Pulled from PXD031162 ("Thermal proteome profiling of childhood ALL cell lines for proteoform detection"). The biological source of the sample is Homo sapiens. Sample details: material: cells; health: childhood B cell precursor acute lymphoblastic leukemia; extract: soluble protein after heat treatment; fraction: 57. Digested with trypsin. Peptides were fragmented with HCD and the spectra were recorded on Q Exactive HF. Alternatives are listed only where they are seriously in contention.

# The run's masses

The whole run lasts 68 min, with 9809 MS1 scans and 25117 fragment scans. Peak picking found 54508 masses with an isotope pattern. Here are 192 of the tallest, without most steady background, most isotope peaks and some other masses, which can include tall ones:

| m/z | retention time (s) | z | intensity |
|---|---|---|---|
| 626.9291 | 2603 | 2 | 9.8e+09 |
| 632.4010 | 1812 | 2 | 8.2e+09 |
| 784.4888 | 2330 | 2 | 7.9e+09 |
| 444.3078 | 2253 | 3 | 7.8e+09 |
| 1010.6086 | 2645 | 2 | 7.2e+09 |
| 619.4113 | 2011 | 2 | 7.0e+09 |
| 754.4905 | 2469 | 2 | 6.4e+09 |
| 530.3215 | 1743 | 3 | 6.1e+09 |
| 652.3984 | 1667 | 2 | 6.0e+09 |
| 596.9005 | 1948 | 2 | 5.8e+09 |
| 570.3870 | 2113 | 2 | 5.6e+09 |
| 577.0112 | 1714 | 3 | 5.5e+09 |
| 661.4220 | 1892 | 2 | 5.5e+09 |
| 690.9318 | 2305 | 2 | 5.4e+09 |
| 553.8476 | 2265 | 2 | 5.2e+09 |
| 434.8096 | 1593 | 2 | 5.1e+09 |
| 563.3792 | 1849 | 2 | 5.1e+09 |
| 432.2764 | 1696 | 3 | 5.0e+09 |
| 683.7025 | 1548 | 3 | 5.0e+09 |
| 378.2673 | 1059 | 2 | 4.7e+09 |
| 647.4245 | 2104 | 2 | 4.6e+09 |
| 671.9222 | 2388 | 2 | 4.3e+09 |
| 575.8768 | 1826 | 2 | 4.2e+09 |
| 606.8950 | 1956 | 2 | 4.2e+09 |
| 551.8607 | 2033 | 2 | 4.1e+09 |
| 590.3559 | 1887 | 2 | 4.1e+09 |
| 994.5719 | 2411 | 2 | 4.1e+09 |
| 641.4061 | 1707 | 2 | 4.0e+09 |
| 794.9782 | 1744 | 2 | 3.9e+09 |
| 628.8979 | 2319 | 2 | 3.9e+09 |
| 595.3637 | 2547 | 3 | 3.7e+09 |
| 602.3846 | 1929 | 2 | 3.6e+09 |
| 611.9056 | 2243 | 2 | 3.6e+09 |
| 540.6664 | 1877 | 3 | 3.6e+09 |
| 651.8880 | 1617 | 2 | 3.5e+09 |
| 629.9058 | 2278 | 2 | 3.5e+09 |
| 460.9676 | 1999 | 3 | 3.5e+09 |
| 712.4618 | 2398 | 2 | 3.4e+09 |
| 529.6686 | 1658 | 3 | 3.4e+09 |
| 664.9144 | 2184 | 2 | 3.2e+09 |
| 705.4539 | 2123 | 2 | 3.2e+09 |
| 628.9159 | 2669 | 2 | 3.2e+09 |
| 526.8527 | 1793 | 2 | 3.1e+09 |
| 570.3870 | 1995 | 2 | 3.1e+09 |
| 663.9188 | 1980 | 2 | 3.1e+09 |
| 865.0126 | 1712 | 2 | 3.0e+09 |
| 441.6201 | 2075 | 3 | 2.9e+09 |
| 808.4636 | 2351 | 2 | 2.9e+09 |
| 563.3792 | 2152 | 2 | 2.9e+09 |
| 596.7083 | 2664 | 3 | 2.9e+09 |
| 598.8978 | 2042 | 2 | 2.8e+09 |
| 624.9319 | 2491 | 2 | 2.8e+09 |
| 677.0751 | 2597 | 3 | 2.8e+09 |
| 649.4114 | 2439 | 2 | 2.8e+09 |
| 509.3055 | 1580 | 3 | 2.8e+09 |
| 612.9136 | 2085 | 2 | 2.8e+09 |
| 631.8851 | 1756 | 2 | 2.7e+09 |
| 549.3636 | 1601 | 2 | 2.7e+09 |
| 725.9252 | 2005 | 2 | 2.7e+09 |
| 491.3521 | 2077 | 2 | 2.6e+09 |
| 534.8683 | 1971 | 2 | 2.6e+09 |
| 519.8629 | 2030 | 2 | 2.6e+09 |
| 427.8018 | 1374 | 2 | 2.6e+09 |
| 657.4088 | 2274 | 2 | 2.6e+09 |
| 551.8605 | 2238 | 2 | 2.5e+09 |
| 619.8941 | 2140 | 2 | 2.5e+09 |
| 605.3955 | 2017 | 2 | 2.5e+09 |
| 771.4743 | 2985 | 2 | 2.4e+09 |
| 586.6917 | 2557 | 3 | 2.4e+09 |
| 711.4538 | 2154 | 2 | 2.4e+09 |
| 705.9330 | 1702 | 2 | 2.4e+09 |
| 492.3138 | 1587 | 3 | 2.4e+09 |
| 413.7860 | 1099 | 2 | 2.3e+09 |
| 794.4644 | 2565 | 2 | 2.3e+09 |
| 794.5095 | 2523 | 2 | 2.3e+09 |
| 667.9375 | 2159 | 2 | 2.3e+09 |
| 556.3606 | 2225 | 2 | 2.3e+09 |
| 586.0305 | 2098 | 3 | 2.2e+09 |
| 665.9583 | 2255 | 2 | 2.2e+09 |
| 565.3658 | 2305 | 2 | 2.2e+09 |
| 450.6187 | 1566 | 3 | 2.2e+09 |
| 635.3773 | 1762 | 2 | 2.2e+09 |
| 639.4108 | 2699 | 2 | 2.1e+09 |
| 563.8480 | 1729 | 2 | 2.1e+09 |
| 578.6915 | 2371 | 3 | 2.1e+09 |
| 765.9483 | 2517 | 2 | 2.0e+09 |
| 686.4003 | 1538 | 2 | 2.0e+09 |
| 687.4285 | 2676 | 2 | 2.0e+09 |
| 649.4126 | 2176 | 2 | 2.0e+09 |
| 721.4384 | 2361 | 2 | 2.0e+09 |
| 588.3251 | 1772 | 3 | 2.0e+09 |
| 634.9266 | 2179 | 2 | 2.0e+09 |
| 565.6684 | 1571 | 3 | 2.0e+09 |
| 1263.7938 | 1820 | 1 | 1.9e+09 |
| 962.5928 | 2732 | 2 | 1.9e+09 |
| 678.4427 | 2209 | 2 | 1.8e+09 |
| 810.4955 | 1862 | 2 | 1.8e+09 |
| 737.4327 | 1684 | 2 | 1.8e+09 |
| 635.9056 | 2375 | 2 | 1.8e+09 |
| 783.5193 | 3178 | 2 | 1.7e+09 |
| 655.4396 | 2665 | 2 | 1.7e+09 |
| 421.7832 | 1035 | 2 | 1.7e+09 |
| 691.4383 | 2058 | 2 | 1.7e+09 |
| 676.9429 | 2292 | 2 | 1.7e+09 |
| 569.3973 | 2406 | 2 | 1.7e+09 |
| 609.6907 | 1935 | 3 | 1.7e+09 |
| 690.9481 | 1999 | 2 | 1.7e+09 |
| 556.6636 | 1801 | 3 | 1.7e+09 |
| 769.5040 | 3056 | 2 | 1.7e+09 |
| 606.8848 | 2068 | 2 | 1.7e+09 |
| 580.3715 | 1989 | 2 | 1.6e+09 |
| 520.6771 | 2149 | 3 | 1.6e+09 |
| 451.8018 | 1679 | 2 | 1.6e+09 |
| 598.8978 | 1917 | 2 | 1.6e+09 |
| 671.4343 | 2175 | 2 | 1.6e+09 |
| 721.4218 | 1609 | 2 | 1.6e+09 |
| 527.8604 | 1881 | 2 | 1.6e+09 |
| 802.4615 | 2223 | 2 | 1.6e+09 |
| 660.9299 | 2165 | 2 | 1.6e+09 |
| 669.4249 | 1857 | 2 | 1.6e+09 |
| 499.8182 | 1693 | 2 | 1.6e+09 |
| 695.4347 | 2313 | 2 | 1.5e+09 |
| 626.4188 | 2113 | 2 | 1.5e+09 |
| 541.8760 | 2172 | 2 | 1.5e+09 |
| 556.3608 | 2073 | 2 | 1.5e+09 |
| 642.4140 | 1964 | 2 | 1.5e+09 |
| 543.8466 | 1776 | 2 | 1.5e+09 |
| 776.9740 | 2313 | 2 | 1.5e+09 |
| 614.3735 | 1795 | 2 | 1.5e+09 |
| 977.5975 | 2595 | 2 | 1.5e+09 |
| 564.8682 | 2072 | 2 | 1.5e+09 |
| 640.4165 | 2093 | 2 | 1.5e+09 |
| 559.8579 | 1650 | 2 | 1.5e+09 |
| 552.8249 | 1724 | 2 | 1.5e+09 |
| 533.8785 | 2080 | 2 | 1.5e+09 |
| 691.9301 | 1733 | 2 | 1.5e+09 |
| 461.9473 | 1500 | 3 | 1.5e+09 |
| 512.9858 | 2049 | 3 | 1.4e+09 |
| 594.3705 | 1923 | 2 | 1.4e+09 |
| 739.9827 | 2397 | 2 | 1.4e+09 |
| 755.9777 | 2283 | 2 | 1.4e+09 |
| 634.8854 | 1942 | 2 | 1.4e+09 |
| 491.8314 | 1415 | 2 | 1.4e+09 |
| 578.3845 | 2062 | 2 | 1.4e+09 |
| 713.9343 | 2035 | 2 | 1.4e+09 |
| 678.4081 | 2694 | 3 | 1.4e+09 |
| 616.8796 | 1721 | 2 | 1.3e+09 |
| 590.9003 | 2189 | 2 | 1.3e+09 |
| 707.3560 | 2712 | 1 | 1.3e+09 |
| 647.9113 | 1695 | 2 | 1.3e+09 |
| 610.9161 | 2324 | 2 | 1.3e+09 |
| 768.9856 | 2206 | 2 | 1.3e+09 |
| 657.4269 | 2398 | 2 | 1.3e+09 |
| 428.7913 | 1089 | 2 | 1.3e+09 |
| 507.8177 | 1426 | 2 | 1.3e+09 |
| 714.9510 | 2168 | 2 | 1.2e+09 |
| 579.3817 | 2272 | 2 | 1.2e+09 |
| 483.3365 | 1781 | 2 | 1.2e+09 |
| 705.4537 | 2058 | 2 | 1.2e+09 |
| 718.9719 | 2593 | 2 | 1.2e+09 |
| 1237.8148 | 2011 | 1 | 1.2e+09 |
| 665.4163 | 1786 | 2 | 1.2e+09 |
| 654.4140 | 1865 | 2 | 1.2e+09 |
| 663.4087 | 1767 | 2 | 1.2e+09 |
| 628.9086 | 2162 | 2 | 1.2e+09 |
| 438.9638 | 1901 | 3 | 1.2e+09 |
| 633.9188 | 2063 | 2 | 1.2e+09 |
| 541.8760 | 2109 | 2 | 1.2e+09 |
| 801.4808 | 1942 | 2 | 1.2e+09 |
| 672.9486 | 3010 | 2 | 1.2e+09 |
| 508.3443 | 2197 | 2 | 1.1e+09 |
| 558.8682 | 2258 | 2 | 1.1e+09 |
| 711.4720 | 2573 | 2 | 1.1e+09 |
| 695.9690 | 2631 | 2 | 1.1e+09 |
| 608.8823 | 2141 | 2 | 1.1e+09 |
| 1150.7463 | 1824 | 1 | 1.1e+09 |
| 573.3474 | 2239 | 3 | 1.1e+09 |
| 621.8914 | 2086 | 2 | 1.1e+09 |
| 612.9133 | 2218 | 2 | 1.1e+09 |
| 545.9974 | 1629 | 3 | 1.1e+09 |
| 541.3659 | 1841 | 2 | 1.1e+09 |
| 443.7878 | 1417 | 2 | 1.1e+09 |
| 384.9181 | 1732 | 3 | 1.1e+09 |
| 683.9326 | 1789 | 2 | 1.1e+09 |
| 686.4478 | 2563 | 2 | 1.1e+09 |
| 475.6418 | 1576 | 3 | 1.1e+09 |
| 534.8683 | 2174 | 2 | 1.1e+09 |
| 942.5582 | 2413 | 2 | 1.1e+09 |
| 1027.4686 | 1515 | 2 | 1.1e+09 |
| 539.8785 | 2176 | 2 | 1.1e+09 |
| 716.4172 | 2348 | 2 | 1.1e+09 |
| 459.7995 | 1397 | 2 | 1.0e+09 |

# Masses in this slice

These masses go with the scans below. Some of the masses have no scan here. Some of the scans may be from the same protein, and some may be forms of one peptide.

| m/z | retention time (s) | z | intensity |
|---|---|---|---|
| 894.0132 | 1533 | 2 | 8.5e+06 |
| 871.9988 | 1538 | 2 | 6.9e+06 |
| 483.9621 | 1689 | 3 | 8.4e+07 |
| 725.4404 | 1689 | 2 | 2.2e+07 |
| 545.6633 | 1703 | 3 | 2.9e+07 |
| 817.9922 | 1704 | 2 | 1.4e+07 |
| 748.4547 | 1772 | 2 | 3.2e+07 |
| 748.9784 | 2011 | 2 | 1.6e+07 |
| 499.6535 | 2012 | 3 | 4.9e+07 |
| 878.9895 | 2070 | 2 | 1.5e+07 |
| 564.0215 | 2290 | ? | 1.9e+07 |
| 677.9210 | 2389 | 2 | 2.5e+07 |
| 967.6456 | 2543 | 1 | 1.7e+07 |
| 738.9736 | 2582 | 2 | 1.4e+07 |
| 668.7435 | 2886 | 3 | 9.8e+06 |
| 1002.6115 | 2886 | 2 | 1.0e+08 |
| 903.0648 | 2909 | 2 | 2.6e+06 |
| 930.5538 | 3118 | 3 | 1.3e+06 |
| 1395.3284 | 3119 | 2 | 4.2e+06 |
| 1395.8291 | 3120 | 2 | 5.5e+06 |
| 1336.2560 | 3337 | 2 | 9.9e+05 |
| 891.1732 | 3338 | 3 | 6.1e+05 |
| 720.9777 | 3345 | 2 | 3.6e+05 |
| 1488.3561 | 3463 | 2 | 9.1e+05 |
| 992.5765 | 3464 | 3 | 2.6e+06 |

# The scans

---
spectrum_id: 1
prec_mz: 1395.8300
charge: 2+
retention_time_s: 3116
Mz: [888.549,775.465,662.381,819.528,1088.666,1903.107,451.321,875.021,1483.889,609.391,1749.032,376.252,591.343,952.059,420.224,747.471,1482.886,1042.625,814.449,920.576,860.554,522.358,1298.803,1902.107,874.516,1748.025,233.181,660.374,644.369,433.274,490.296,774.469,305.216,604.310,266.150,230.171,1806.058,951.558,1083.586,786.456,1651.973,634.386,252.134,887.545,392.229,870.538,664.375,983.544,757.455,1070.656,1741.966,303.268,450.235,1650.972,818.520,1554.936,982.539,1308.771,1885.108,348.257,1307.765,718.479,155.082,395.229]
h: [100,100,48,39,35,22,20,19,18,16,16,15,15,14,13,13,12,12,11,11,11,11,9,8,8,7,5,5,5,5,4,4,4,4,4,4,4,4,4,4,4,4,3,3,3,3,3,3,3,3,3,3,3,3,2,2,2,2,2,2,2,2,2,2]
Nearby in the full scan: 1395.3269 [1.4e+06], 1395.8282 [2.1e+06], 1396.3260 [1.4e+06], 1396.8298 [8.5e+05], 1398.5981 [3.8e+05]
Proposed peptide: [TMTpro]-AGGTALLPGPPAPSPLPATPLSAK[TMTpro] as its M+1 isotope [99%]
Peak annotations: {"y_1": 451.32, "y_2": 522.36, "y_3": 609.39, "y_5": 819.53, "y_6": 920.58, "y_8": 1088.67, "y_10": 1298.80, "y_12": 1482.89, "y_14": 1650.97, "y_15": 1748.03, "y_15 2+": 874.52, "y_17": 1902.11, "y_17 2+": 951.56, "b_1": 376.25, "b_2": 433.27, "b_3": 490.30, "b_4": 591.34, "b_5": 662.38, "b_6": 775.47, "b_7": 888.55, "b_9": 1042.63, "b_12": 1307.77, "y_8-H2O": 1070.66, "b_5-H2O": 644.37, "b_6-H2O": 757.46, "b_7-H2O": 870.54, "a_1": 348.26, "a_5": 634.39, "a_6": 747.47, "a_7": 860.55, "internal PG": 155.08, "internal PGP": 252.13, "internal PPA": 266.15, "internal PSPL": 395.23, "internal PGPPA": 420.22, "internal PPAPS": 450.24, "cleaved tag": 305.22, "y_15 2+ M+1": 875.02, "y_17 2+ M+1": 952.06, "b_12 M+1": 1308.77, "y_12 M+1": 1483.89, "y_14 M+1": 1651.97, "y_15 M+1": 1749.03, "y_17 M+1": 1903.11}

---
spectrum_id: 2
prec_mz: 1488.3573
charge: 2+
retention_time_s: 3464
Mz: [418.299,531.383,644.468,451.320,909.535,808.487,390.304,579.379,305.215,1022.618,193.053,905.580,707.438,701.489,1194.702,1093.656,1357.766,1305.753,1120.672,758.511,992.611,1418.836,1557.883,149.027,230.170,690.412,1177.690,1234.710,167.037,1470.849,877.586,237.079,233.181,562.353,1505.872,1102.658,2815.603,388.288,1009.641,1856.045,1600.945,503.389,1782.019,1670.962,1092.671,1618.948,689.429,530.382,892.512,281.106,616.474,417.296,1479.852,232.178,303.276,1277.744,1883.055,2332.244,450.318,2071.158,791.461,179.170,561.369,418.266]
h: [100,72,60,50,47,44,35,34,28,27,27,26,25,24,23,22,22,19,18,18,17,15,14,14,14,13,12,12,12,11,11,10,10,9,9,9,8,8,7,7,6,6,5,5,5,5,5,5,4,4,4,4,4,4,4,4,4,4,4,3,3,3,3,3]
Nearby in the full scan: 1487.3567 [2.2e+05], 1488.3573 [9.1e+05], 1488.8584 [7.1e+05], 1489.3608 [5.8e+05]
Proposed peptide: [TMTpro]-IILGGFSQGGALSLYTALTTQQK[TMTpro] [99%]
Peak annotations: {"y_1": 451.32, "y_2": 579.38, "y_3": 707.44, "y_4": 808.49, "y_5": 909.54, "y_6": 1022.62, "y_7": 1093.66, "y_8": 1194.70, "y_9": 1357.77, "y_10": 1470.85, "y_11": 1557.88, "y_12": 1670.96, "y_15": 1856.05, "y_20": 2332.24, "b_1": 418.30, "b_2": 531.38, "b_3": 644.47, "b_4": 701.49, "b_5": 758.51, "b_6": 905.58, "b_7": 992.61, "b_8": 1120.67, "b_9": 1177.69, "b_10": 1234.71, "b_11": 1305.75, "b_12": 1418.84, "b_13": 1505.87, "b_14": 1618.95, "b_15": 1782.02, "b_16": 1883.06, "y_2-H2O": 561.37, "y_2-NH3": 562.35, "y_3-H2O": 689.43, "y_3-NH3": 690.41, "y_4-NH3": 791.46, "y_5-NH3": 892.51, "b_8-H2O": 1102.66, "b_14-H2O": 1600.95, "a_1": 390.30, "a_2": 503.39, "a_3": 616.47, "a_6": 877.59, "a_8": 1092.67, "p-NH3 2+": 1479.85, "cleaved tag": 305.22}

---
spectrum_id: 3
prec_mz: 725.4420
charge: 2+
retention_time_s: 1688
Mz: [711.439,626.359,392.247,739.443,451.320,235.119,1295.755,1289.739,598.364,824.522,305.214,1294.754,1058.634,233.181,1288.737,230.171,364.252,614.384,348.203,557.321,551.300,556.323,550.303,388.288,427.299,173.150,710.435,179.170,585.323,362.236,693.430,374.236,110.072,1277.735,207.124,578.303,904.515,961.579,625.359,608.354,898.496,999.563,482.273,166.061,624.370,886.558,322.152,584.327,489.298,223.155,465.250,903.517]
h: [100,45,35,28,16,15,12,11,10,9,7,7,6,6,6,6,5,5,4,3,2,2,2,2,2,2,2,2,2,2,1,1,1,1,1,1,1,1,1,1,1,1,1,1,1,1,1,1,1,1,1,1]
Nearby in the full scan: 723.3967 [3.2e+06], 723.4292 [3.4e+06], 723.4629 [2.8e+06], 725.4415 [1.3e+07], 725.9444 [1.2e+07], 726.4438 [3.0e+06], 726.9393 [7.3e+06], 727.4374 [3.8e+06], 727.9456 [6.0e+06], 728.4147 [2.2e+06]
Proposed peptide: [TMTpro]-SPHIPYK[TMTpro] [99%]
Peak annotations: {"y_1": 451.32, "y_2": 614.38, "y_3": 711.44, "y_4": 824.52, "y_5": 961.58, "y_6": 1058.63, "b_1": 392.25, "b_2": 489.30, "b_3": 626.36, "b_4": 739.44, "b_6": 999.56, "y_3-H2O": 693.43, "b_3-H2O": 608.35, "a_1": 364.25, "a_3": 598.36, "internal PH-CO": 207.12, "internal PH": 235.12, "internal PHI": 348.20, "immonium H": 110.07, "cleaved tag": 305.21}

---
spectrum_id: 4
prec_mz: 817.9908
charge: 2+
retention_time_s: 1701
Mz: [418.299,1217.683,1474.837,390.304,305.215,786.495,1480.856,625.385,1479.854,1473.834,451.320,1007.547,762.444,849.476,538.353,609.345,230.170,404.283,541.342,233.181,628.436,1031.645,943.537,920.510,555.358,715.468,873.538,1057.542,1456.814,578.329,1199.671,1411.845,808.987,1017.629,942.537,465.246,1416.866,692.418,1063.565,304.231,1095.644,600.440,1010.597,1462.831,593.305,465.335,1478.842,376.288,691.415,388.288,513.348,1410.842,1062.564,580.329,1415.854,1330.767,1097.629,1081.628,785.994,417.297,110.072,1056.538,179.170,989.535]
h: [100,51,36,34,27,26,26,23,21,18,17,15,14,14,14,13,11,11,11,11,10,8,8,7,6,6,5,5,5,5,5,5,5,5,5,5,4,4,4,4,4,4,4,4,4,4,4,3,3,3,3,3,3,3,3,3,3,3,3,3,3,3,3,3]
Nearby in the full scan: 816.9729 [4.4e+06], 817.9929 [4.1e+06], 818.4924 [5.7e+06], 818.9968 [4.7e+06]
Proposed peptide: [TMTpro]-LPISASHSSK[TMTpro] [99%]
Peak annotations: {"y_1": 451.32, "y_2": 538.35, "y_3": 625.39, "y_4": 762.44, "y_5": 849.48, "y_6": 920.51, "y_7": 1007.55, "y_9": 1217.68, "y_9 2+": 609.35, "b_1": 418.30, "b_3": 628.44, "b_4": 715.47, "b_6": 873.54, "b_7": 1010.60, "b_8": 1097.63, "y_7-H2O": 989.54, "y_9-H2O": 1199.67, "a_1": 390.30, "a_3": 600.44, "p-H2O 2+": 808.99, "internal PISASH": 593.31, "immonium H": 110.07, "cleaved tag": 305.22}

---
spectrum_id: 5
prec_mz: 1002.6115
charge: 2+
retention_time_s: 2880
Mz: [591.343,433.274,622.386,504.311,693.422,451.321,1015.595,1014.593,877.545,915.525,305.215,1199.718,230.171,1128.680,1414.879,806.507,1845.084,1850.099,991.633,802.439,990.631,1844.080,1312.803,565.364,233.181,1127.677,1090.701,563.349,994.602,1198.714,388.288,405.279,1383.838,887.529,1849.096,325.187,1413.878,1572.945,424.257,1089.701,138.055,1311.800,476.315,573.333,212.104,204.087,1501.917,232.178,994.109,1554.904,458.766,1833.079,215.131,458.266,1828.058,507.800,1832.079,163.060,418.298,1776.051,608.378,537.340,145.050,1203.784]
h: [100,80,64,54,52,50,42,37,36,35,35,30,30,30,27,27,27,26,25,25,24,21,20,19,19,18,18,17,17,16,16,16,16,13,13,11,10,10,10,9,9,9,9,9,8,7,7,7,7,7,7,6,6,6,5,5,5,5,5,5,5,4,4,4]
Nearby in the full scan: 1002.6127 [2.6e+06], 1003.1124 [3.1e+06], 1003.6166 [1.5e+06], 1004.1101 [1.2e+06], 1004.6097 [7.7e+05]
Proposed peptide: [TMTpro]-QASPNIVIALAGNK[TMTpro] [99%]
Peak annotations: {"y_1": 451.32, "y_2": 565.36, "y_3": 622.39, "y_4": 693.42, "y_5": 806.51, "y_6": 877.55, "y_7": 990.63, "y_8": 1089.70, "y_11": 1413.88, "b_1": 433.27, "b_2": 504.31, "b_3": 591.34, "b_5": 802.44, "b_6": 915.53, "b_7": 1014.59, "b_8": 1127.68, "b_9": 1198.71, "b_10": 1311.80, "b_3-H2O": 573.33, "a_1": 405.28, "a_2": 476.32, "a_3": 563.35, "a_6": 887.53, "internal PN": 212.10, "internal PNI": 325.19, "internal PNIV": 424.26, "internal PNIVI": 537.34, "internal PNIVIA": 608.38, "cleaved tag": 305.22, "y_7 M+1": 991.63, "b_7 M+1": 1015.60}

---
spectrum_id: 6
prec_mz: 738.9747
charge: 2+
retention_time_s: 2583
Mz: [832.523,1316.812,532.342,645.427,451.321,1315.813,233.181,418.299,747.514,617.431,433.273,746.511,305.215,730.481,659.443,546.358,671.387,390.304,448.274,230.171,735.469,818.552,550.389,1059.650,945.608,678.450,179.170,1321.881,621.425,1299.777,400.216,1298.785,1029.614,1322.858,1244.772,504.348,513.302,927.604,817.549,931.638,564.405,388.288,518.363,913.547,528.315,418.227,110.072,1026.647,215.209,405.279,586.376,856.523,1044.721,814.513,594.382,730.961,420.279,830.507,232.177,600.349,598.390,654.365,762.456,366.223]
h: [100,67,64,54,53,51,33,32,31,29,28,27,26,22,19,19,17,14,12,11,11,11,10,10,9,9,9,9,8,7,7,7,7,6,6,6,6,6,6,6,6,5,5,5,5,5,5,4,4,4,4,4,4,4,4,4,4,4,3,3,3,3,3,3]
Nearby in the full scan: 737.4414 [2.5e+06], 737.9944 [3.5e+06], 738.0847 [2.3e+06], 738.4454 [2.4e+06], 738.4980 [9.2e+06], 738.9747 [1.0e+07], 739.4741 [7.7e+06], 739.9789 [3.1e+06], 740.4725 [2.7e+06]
Proposed peptide: [TMTpro]-LNLPGGGLK[TMTpro] [99%]
Peak annotations: {"y_1": 451.32, "y_2": 564.41, "y_3": 621.43, "y_4": 678.45, "y_5": 735.47, "y_6": 832.52, "y_7": 945.61, "y_8": 1059.65, "b_1": 418.30, "b_2": 532.34, "b_3": 645.43, "b_6": 856.52, "b_7": 913.55, "a_1": 390.30, "a_2": 504.35, "a_3": 617.43, "cleaved tag": 305.22}

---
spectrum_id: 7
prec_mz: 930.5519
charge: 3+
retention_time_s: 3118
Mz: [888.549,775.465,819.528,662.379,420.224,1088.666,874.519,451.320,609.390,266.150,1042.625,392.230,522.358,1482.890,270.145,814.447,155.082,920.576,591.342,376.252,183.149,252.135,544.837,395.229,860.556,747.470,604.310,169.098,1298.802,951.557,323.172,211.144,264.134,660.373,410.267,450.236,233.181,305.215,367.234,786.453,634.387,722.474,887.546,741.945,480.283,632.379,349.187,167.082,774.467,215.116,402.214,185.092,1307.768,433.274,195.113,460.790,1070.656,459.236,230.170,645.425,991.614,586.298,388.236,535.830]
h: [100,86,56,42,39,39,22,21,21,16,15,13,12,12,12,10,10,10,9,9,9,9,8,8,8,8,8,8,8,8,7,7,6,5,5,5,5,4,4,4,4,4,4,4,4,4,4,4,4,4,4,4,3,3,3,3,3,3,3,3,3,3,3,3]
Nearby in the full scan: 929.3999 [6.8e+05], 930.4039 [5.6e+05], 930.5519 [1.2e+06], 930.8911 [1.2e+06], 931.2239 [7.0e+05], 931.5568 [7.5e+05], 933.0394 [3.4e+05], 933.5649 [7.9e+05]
Proposed peptide: [TMTpro]-AGGTALLPGPPAPSPLPATPLSAK[TMTpro] [99%]
Peak annotations: {"y_1": 451.32, "y_2": 522.36, "y_3": 609.39, "y_4": 722.47, "y_5": 819.53, "y_5 2+": 410.27, "y_6": 920.58, "y_6 2+": 460.79, "y_7": 991.61, "y_8": 1088.67, "y_8 2+": 544.84, "y_10": 1298.80, "y_12": 1482.89, "y_12 2+": 741.95, "y_15 2+": 874.52, "y_17 2+": 951.56, "b_1": 376.25, "b_2": 433.27, "b_4": 591.34, "b_5": 662.38, "b_6": 775.47, "b_7": 888.55, "b_9": 1042.63, "b_12": 1307.77, "y_8-H2O": 1070.66, "y_8-H2O 2+": 535.83, "a_5": 634.39, "a_6": 747.47, "a_7": 860.56, "internal PG": 155.08, "internal PS-H2O": 167.08, "internal PA": 169.10, "internal LP-CO": 183.15, "internal PS": 185.09, "internal PP": 195.11, "internal LP": 211.14, "internal PGP": 252.14, "internal PPA": 266.15, "internal PAT": 270.15, "internal GPPA": 323.17, "internal PGPP": 349.19, "internal PSPL": 395.23, "internal PGPPA": 420.22, "internal PPAPS": 450.24, "internal PLPAT": 480.28, "cleaved tag": 305.22}

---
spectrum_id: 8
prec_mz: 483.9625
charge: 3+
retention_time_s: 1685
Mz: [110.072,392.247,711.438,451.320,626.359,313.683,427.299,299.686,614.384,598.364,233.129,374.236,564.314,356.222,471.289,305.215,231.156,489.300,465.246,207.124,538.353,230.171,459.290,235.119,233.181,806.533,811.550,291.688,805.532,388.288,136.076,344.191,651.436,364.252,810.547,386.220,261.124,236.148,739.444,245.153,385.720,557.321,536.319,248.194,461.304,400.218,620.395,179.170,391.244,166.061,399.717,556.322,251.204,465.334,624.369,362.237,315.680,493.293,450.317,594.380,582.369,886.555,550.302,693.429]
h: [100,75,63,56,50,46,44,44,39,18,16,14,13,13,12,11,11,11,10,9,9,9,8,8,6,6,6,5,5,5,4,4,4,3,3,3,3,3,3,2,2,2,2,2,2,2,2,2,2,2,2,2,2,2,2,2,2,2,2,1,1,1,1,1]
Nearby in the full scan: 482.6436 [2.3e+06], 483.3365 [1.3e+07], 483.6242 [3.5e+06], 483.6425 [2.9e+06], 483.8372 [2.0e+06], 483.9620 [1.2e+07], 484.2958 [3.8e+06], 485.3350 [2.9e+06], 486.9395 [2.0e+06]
The same neutral mass as scan 3, in a different charge state and at about the same time. Shared peaks include scan 3's b_1, b_2, b_3, b_4, y_1, y_2 and y_3.
Proposed peptide: [TMTpro]-SPHIPYK[TMTpro] [99%]
Peak annotations: {"y_1": 451.32, "y_2": 614.38, "y_3": 711.44, "y_3 2+": 356.22, "b_1": 392.25, "b_2": 489.30, "b_3": 626.36, "b_3 2+": 313.68, "b_4": 739.44, "y_3-H2O": 693.43, "b_2-H2O": 471.29, "a_1": 364.25, "a_2": 461.30, "a_3": 598.36, "internal PH-CO": 207.12, "internal PY-CO": 233.13, "internal PH": 235.12, "internal PY": 261.12, "immonium H": 110.07, "immonium Y": 136.08, "cleaved tag": 305.22}

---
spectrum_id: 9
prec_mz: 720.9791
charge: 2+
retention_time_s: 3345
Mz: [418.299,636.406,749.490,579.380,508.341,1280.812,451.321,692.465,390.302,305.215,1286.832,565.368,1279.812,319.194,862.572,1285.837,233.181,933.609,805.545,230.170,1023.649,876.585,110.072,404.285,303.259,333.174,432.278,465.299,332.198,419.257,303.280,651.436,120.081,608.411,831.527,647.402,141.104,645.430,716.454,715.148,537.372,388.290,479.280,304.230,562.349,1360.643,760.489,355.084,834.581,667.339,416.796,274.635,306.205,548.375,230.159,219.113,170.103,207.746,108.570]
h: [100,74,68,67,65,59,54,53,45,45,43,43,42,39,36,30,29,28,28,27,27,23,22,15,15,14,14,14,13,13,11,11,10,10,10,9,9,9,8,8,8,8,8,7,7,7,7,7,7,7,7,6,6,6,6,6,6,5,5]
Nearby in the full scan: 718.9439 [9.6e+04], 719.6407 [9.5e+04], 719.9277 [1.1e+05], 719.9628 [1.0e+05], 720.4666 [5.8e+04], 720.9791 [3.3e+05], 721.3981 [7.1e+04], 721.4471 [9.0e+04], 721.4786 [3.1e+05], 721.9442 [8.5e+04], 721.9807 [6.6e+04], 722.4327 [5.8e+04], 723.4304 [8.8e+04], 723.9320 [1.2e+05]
Proposed peptide: [TMTpro]-IFALLAGK[TMTpro] [99%]
Peak annotations: {"y_1": 451.32, "y_2": 508.34, "y_3": 579.38, "y_4": 692.47, "y_5": 805.55, "y_6": 876.59, "y_7": 1023.65, "b_1": 418.30, "b_2": 565.37, "b_3": 636.41, "b_4": 749.49, "b_5": 862.57, "b_6": 933.61, "y_3-NH3": 562.35, "a_1": 390.30, "a_2": 537.37, "a_3": 608.41, "a_5": 834.58, "internal FA": 219.11, "internal FAL": 332.20, "immonium F": 120.08, "cleaved tag": 305.22}

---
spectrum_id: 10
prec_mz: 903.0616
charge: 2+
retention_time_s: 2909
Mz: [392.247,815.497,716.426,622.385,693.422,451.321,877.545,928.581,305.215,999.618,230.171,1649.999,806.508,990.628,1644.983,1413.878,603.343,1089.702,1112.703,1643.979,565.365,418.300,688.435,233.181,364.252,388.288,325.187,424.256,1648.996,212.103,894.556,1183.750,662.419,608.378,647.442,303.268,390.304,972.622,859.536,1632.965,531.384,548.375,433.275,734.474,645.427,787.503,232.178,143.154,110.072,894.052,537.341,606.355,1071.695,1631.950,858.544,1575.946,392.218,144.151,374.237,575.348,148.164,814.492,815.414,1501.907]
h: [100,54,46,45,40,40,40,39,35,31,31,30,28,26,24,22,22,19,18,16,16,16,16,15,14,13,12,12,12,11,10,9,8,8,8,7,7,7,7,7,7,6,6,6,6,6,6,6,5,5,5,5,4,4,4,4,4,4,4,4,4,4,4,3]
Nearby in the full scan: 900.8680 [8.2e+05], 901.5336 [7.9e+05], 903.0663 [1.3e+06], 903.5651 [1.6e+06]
Compared with scan 5, this peptide measures about 199.10 Da lighter. The peaks in common include that scan's y_2, y_3, y_4, y_5, y_6, y_7, y_8 and y_11. Shifted by that mass: scan 5's b_3 to 392.25 (b_1 here), b_5 to 603.34 (b_3 here), b_6 to 716.43 (b_4 here), b_7 to 815.50 (b_5 here), b_8 to 928.58 (b_6 here).
Proposed peptide: [TMTpro]-SPNIVIALAGNK[TMTpro] [99%]
Peak annotations: {"y_1": 451.32, "y_2": 565.37, "y_3": 622.39, "y_4": 693.42, "y_5": 806.51, "y_6": 877.55, "y_7": 990.63, "y_8": 1089.70, "y_11": 1413.88, "b_1": 392.25, "b_3": 603.34, "b_4": 716.43, "b_5": 815.50, "b_6": 928.58, "b_7": 999.62, "b_8": 1112.70, "b_9": 1183.75, "a_1": 364.25, "a_3": 575.35, "a_4": 688.44, "a_5": 787.50, "p-H2O 2+": 894.05, "p-NH3 2+": 894.56, "internal PN": 212.10, "internal PNI": 325.19, "internal PNIV": 424.26, "internal PNIVI": 537.34, "internal PNIVIA": 608.38, "cleaved tag": 305.22}

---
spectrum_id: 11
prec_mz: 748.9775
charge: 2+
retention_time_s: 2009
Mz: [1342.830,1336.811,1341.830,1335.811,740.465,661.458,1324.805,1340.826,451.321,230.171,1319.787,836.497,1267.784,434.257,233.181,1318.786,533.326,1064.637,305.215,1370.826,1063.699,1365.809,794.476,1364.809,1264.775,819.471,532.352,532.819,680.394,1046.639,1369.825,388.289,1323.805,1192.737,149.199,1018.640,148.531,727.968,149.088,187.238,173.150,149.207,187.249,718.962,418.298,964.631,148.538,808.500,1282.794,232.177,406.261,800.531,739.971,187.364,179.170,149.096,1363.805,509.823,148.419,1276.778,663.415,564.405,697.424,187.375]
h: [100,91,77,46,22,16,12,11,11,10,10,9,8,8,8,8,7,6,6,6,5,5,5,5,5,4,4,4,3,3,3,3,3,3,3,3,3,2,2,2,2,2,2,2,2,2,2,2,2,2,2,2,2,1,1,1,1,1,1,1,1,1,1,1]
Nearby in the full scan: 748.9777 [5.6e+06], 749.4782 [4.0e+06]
Proposed peptide: [TMTpro]-EVFRPLK[TMTpro] [99%]
Peak annotations: {"y_1": 451.32, "y_2": 564.41, "y_3": 661.46, "y_5": 964.63, "y_6": 1063.70, "y_6 2+": 532.35, "b_1": 434.26, "b_2": 533.33, "b_3": 680.39, "b_4": 836.50, "b_6": 1046.64, "y_4-NH3": 800.53, "b_4-NH3": 819.47, "a_1": 406.26, "a_4": 808.50, "a_6": 1018.64, "p-H2O 2+": 739.97, "p-NH3 2+": 740.47, "cleaved tag": 305.22}

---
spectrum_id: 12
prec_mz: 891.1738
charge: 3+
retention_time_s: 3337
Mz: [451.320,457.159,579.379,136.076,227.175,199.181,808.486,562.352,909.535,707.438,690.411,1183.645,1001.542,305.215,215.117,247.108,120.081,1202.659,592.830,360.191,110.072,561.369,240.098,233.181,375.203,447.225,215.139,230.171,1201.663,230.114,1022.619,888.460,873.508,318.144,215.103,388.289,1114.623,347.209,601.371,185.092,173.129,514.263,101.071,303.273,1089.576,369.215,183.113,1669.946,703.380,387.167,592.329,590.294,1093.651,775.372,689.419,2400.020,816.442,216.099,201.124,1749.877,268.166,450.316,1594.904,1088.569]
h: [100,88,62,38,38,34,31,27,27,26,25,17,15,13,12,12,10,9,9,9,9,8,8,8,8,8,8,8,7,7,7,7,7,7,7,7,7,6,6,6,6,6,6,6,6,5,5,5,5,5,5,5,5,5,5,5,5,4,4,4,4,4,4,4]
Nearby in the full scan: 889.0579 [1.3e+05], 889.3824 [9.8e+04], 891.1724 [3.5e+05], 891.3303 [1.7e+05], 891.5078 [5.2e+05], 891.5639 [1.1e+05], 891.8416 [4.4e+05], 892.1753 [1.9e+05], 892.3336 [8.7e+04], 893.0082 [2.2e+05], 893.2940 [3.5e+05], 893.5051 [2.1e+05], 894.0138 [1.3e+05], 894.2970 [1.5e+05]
Relative to scan 2, the neutral mass is about 304.20 Da lighter. Shared peaks include scan 2's y_1, y_2, y_3, y_4, y_5, y_6 and y_7. Moved by the same mass: scan 2's b_2 to 227.18, b_6 to 601.37, b_11 to 1001.54, b_12 to 1114.62, b_13 to 1201.66.
Proposed peptide: IILGGFSQGGALSLYTALTTQQK[TMTpro] [99%]
Peak annotations: {"y_1": 451.32, "y_2": 579.38, "y_3": 707.44, "y_4": 808.49, "y_5": 909.54, "y_6": 1022.62, "y_7": 1093.65, "b_2": 227.18, "b_6": 601.37, "b_11": 1001.54, "b_12": 1114.62, "b_13": 1201.66, "y_2-H2O": 561.37, "y_2-NH3": 562.35, "y_3-NH3": 690.41, "b_13-H2O": 1183.65, "a_2": 199.18, "internal LS-CO": 173.13, "internal LS-H2O": 183.11, "internal LS": 201.12, "internal LT": 215.14, "internal SQ": 216.10, "internal TQ": 230.11, "internal LGGF": 375.20, "immonium Q": 101.07, "immonium F": 120.08, "immonium Y": 136.08, "cleaved tag": 305.22, "b_13 M+1": 1202.66}

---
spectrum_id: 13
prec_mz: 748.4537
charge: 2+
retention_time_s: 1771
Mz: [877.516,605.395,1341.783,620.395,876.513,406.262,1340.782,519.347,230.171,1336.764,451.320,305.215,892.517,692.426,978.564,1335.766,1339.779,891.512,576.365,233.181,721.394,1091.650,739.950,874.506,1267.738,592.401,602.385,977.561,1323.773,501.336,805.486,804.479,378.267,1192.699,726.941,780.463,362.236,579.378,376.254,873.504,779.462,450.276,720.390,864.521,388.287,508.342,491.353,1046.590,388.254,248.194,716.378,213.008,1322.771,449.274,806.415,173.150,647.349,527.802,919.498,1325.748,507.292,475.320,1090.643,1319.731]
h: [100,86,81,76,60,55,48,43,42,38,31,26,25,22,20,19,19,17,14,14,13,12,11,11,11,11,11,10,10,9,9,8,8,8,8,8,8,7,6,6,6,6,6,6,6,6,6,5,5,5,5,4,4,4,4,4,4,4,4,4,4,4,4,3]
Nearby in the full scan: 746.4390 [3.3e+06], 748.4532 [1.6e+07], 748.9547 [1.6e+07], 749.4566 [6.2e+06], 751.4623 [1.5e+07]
Proposed peptide: [TMTpro]-TLTPSSPGK[TMTpro] [99%]
Peak annotations: {"y_1": 451.32, "y_2": 508.34, "y_3": 605.40, "y_4": 692.43, "y_5": 779.46, "y_6": 876.51, "y_7": 977.56, "y_8": 1090.64, "b_1": 406.26, "b_2": 519.35, "b_3": 620.40, "b_5": 804.48, "b_6": 891.51, "b_2-H2O": 501.34, "b_3-H2O": 602.39, "b_6-H2O": 873.50, "a_1": 378.27, "a_2": 491.35, "a_3": 592.40, "cleaved tag": 305.22}

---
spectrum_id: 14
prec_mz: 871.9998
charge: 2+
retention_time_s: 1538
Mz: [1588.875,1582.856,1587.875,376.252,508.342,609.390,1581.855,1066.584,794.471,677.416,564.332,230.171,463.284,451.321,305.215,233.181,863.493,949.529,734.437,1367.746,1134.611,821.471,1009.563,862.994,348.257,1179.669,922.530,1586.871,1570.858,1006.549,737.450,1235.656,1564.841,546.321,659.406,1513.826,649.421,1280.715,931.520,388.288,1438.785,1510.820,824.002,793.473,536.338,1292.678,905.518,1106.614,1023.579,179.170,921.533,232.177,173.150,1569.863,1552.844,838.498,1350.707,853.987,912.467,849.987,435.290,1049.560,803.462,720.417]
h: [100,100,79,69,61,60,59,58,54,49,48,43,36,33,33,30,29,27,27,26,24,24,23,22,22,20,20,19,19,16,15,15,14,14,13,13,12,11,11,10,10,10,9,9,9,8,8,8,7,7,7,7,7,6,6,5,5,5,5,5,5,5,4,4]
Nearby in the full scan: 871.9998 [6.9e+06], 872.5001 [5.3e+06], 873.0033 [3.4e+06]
Proposed peptide: [TMTpro]-ASTLGSQGQTGK[TMTpro] [99%]
Peak annotations: {"y_1": 451.32, "y_2": 508.34, "y_3": 609.39, "y_4": 737.45, "y_5": 794.47, "y_6": 922.53, "y_7": 1009.56, "y_8": 1066.58, "y_9": 1179.67, "y_10": 1280.72, "y_11": 1367.75, "b_1": 376.25, "b_2": 463.28, "b_3": 564.33, "b_4": 677.42, "b_5": 734.44, "b_6": 821.47, "b_7": 949.53, "b_8": 1006.55, "b_9": 1134.61, "b_10": 1235.66, "b_11": 1292.68, "y_4-NH3": 720.42, "y_8-NH3": 1049.56, "b_3-H2O": 546.32, "b_4-H2O": 659.41, "b_6-H2O": 803.46, "b_7-H2O": 931.52, "a_1": 348.26, "a_2": 435.29, "a_3": 536.34, "a_4": 649.42, "a_6": 793.47, "a_7": 921.53, "a_9": 1106.61, "p-H2O 2+": 862.99, "p-NH3 2+": 863.49, "cleaved tag": 305.22}

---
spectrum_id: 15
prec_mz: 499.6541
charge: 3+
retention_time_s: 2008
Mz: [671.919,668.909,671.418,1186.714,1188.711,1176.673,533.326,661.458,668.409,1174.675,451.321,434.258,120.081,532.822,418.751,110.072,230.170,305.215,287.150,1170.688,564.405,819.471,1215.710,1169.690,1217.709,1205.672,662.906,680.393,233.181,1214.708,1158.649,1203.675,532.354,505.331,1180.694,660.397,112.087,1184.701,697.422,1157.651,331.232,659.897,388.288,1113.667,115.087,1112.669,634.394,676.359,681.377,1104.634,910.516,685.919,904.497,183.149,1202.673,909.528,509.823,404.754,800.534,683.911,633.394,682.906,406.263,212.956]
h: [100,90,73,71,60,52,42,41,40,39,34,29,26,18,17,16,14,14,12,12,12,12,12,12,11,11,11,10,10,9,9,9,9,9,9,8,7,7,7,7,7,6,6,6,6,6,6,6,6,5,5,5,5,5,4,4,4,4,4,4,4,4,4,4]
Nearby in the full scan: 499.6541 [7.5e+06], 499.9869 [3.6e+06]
The same neutral mass as scan 11, in a different charge state and at about the same time. Recurring here: scan 11's b_1, b_2, b_3, y_1, y_2, y_3 and y_6 2+.
Proposed peptide: [TMTpro]-EVFRPLK[TMTpro] [99%]
Peak annotations: {"y_1": 451.32, "y_2": 564.41, "y_3": 661.46, "y_3 2+": 331.23, "y_6 2+": 532.35, "b_1": 434.26, "b_2": 533.33, "b_3": 680.39, "b_4 2+": 418.75, "y_4-NH3": 800.53, "b_4-NH3": 819.47, "a_1": 406.26, "a_2": 505.33, "immonium R-NH3": 112.09, "immonium F": 120.08, "cleaved tag": 305.22}

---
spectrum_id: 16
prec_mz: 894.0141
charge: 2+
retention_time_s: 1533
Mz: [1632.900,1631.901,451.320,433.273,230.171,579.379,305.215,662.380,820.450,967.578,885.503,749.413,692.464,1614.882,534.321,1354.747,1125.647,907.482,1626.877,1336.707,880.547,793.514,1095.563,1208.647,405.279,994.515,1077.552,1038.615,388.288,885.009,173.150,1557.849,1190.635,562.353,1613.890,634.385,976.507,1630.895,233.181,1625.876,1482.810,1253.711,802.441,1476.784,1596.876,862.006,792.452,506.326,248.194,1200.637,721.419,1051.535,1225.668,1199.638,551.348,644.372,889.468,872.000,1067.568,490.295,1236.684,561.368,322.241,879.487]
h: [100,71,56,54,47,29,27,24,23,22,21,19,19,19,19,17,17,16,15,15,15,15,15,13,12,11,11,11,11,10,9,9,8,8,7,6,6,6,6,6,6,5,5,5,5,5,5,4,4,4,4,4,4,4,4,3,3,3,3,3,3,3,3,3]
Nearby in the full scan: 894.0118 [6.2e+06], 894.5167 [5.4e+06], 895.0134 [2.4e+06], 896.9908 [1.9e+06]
Proposed peptide: [TMTpro]-QTQSASSTLQK[TMTpro] [99%]
Peak annotations: {"y_1": 451.32, "y_2": 579.38, "y_3": 692.46, "y_4": 793.51, "y_5": 880.55, "y_6": 967.58, "y_7": 1038.62, "y_8": 1125.65, "y_9": 1253.71, "y_10": 1354.75, "b_1": 433.27, "b_2": 534.32, "b_3": 662.38, "b_4": 749.41, "b_5": 820.45, "b_6": 907.48, "b_7": 994.52, "b_8": 1095.56, "b_9": 1208.65, "b_10": 1336.71, "y_2-H2O": 561.37, "y_2-NH3": 562.35, "y_9-NH3": 1236.68, "b_3-H2O": 644.37, "b_5-H2O": 802.44, "b_6-H2O": 889.47, "b_7-H2O": 976.51, "b_8-H2O": 1077.55, "b_9-H2O": 1190.64, "a_1": 405.28, "a_2": 506.33, "a_3": 634.39, "a_4": 721.42, "a_5": 792.45, "a_6": 879.49, "a_8": 1067.57, "p-H2O 2+": 885.01, "p-NH3 2+": 885.50, "cleaved tag": 305.22}

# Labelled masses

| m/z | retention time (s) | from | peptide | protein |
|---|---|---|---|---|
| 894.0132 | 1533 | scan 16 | [TMTpro]-QTQSASSTLQK[TMTpro] | MAP4K4 |
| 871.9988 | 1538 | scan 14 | [TMTpro]-ASTLGSQGQTGK[TMTpro] | MED20 |
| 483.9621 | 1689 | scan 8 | [TMTpro]-SPHIPYK[TMTpro] | USP22 |
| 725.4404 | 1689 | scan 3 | [TMTpro]-SPHIPYK[TMTpro] | USP22 |
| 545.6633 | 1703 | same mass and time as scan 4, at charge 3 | [TMTpro]-LPISASHSSK[TMTpro] | NUP98 |
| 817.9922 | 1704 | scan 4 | [TMTpro]-LPISASHSSK[TMTpro] | NUP98 |
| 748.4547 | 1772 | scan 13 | [TMTpro]-TLTPSSPGK[TMTpro] | PYCR2 |
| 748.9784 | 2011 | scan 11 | [TMTpro]-EVFRPLK[TMTpro] | MAP4K4 |
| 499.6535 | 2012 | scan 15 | [TMTpro]-EVFRPLK[TMTpro] | MAP4K4 |
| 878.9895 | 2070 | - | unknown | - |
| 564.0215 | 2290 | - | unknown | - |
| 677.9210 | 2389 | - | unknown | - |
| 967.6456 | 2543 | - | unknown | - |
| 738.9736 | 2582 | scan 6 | [TMTpro]-LNLPGGGLK[TMTpro] | ARHGEF18 |
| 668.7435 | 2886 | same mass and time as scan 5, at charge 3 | [TMTpro]-QASPNIVIALAGNK[TMTpro] | RAB5C |
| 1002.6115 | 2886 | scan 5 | [TMTpro]-QASPNIVIALAGNK[TMTpro] | RAB5C |
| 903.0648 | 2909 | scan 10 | [TMTpro]-SPNIVIALAGNK[TMTpro] | RAB5C |
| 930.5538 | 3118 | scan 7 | [TMTpro]-AGGTALLPGPPAPSPLPATPLSAK[TMTpro] | ARHGEF18 |
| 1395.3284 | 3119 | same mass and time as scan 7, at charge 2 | [TMTpro]-AGGTALLPGPPAPSPLPATPLSAK[TMTpro] | ARHGEF18 |
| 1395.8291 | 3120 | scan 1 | [TMTpro]-AGGTALLPGPPAPSPLPATPLSAK[TMTpro] as its M+1 isotope | ARHGEF18 |
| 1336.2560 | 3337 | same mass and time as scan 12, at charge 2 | IILGGFSQGGALSLYTALTTQQK[TMTpro] | LYPLA1 |
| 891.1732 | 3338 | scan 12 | IILGGFSQGGALSLYTALTTQQK[TMTpro] | LYPLA1 |
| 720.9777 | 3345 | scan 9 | [TMTpro]-IFALLAGK[TMTpro] | NUP98 |
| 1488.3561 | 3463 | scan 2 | [TMTpro]-IILGGFSQGGALSLYTALTTQQK[TMTpro] | LYPLA1 |
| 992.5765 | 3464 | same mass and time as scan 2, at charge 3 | [TMTpro]-IILGGFSQGGALSLYTALTTQQK[TMTpro] | LYPLA1 |

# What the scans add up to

- Scans 1, 6 and 7: 2 peptides of Rho guanine nucleotide exchange factor 18 (ARHGEF18, Q6ZSZ5). These scans cover residues 115-123 and 1327-1350 of its 1361 residues.
- Scans 4 and 9: 2 peptides of Nuclear pore complex protein Nup98-Nup96 (NUP98, P52948). These scans cover residues 1031-1040 and 1398-1405 of its 1817 residues.
- Scans 5 and 10: 2 peptides of Ras-related protein Rab-5C (RAB5C, P51148). These scans cover residues 122-135 of its 216 residues.
- Scans 11, 15 and 16: 2 peptides of Mitogen-activated protein kinase kinase kinase kinase 4 (MAP4K4, O95819). These scans cover residues 732-738 and 839-849 of its 1239 residues.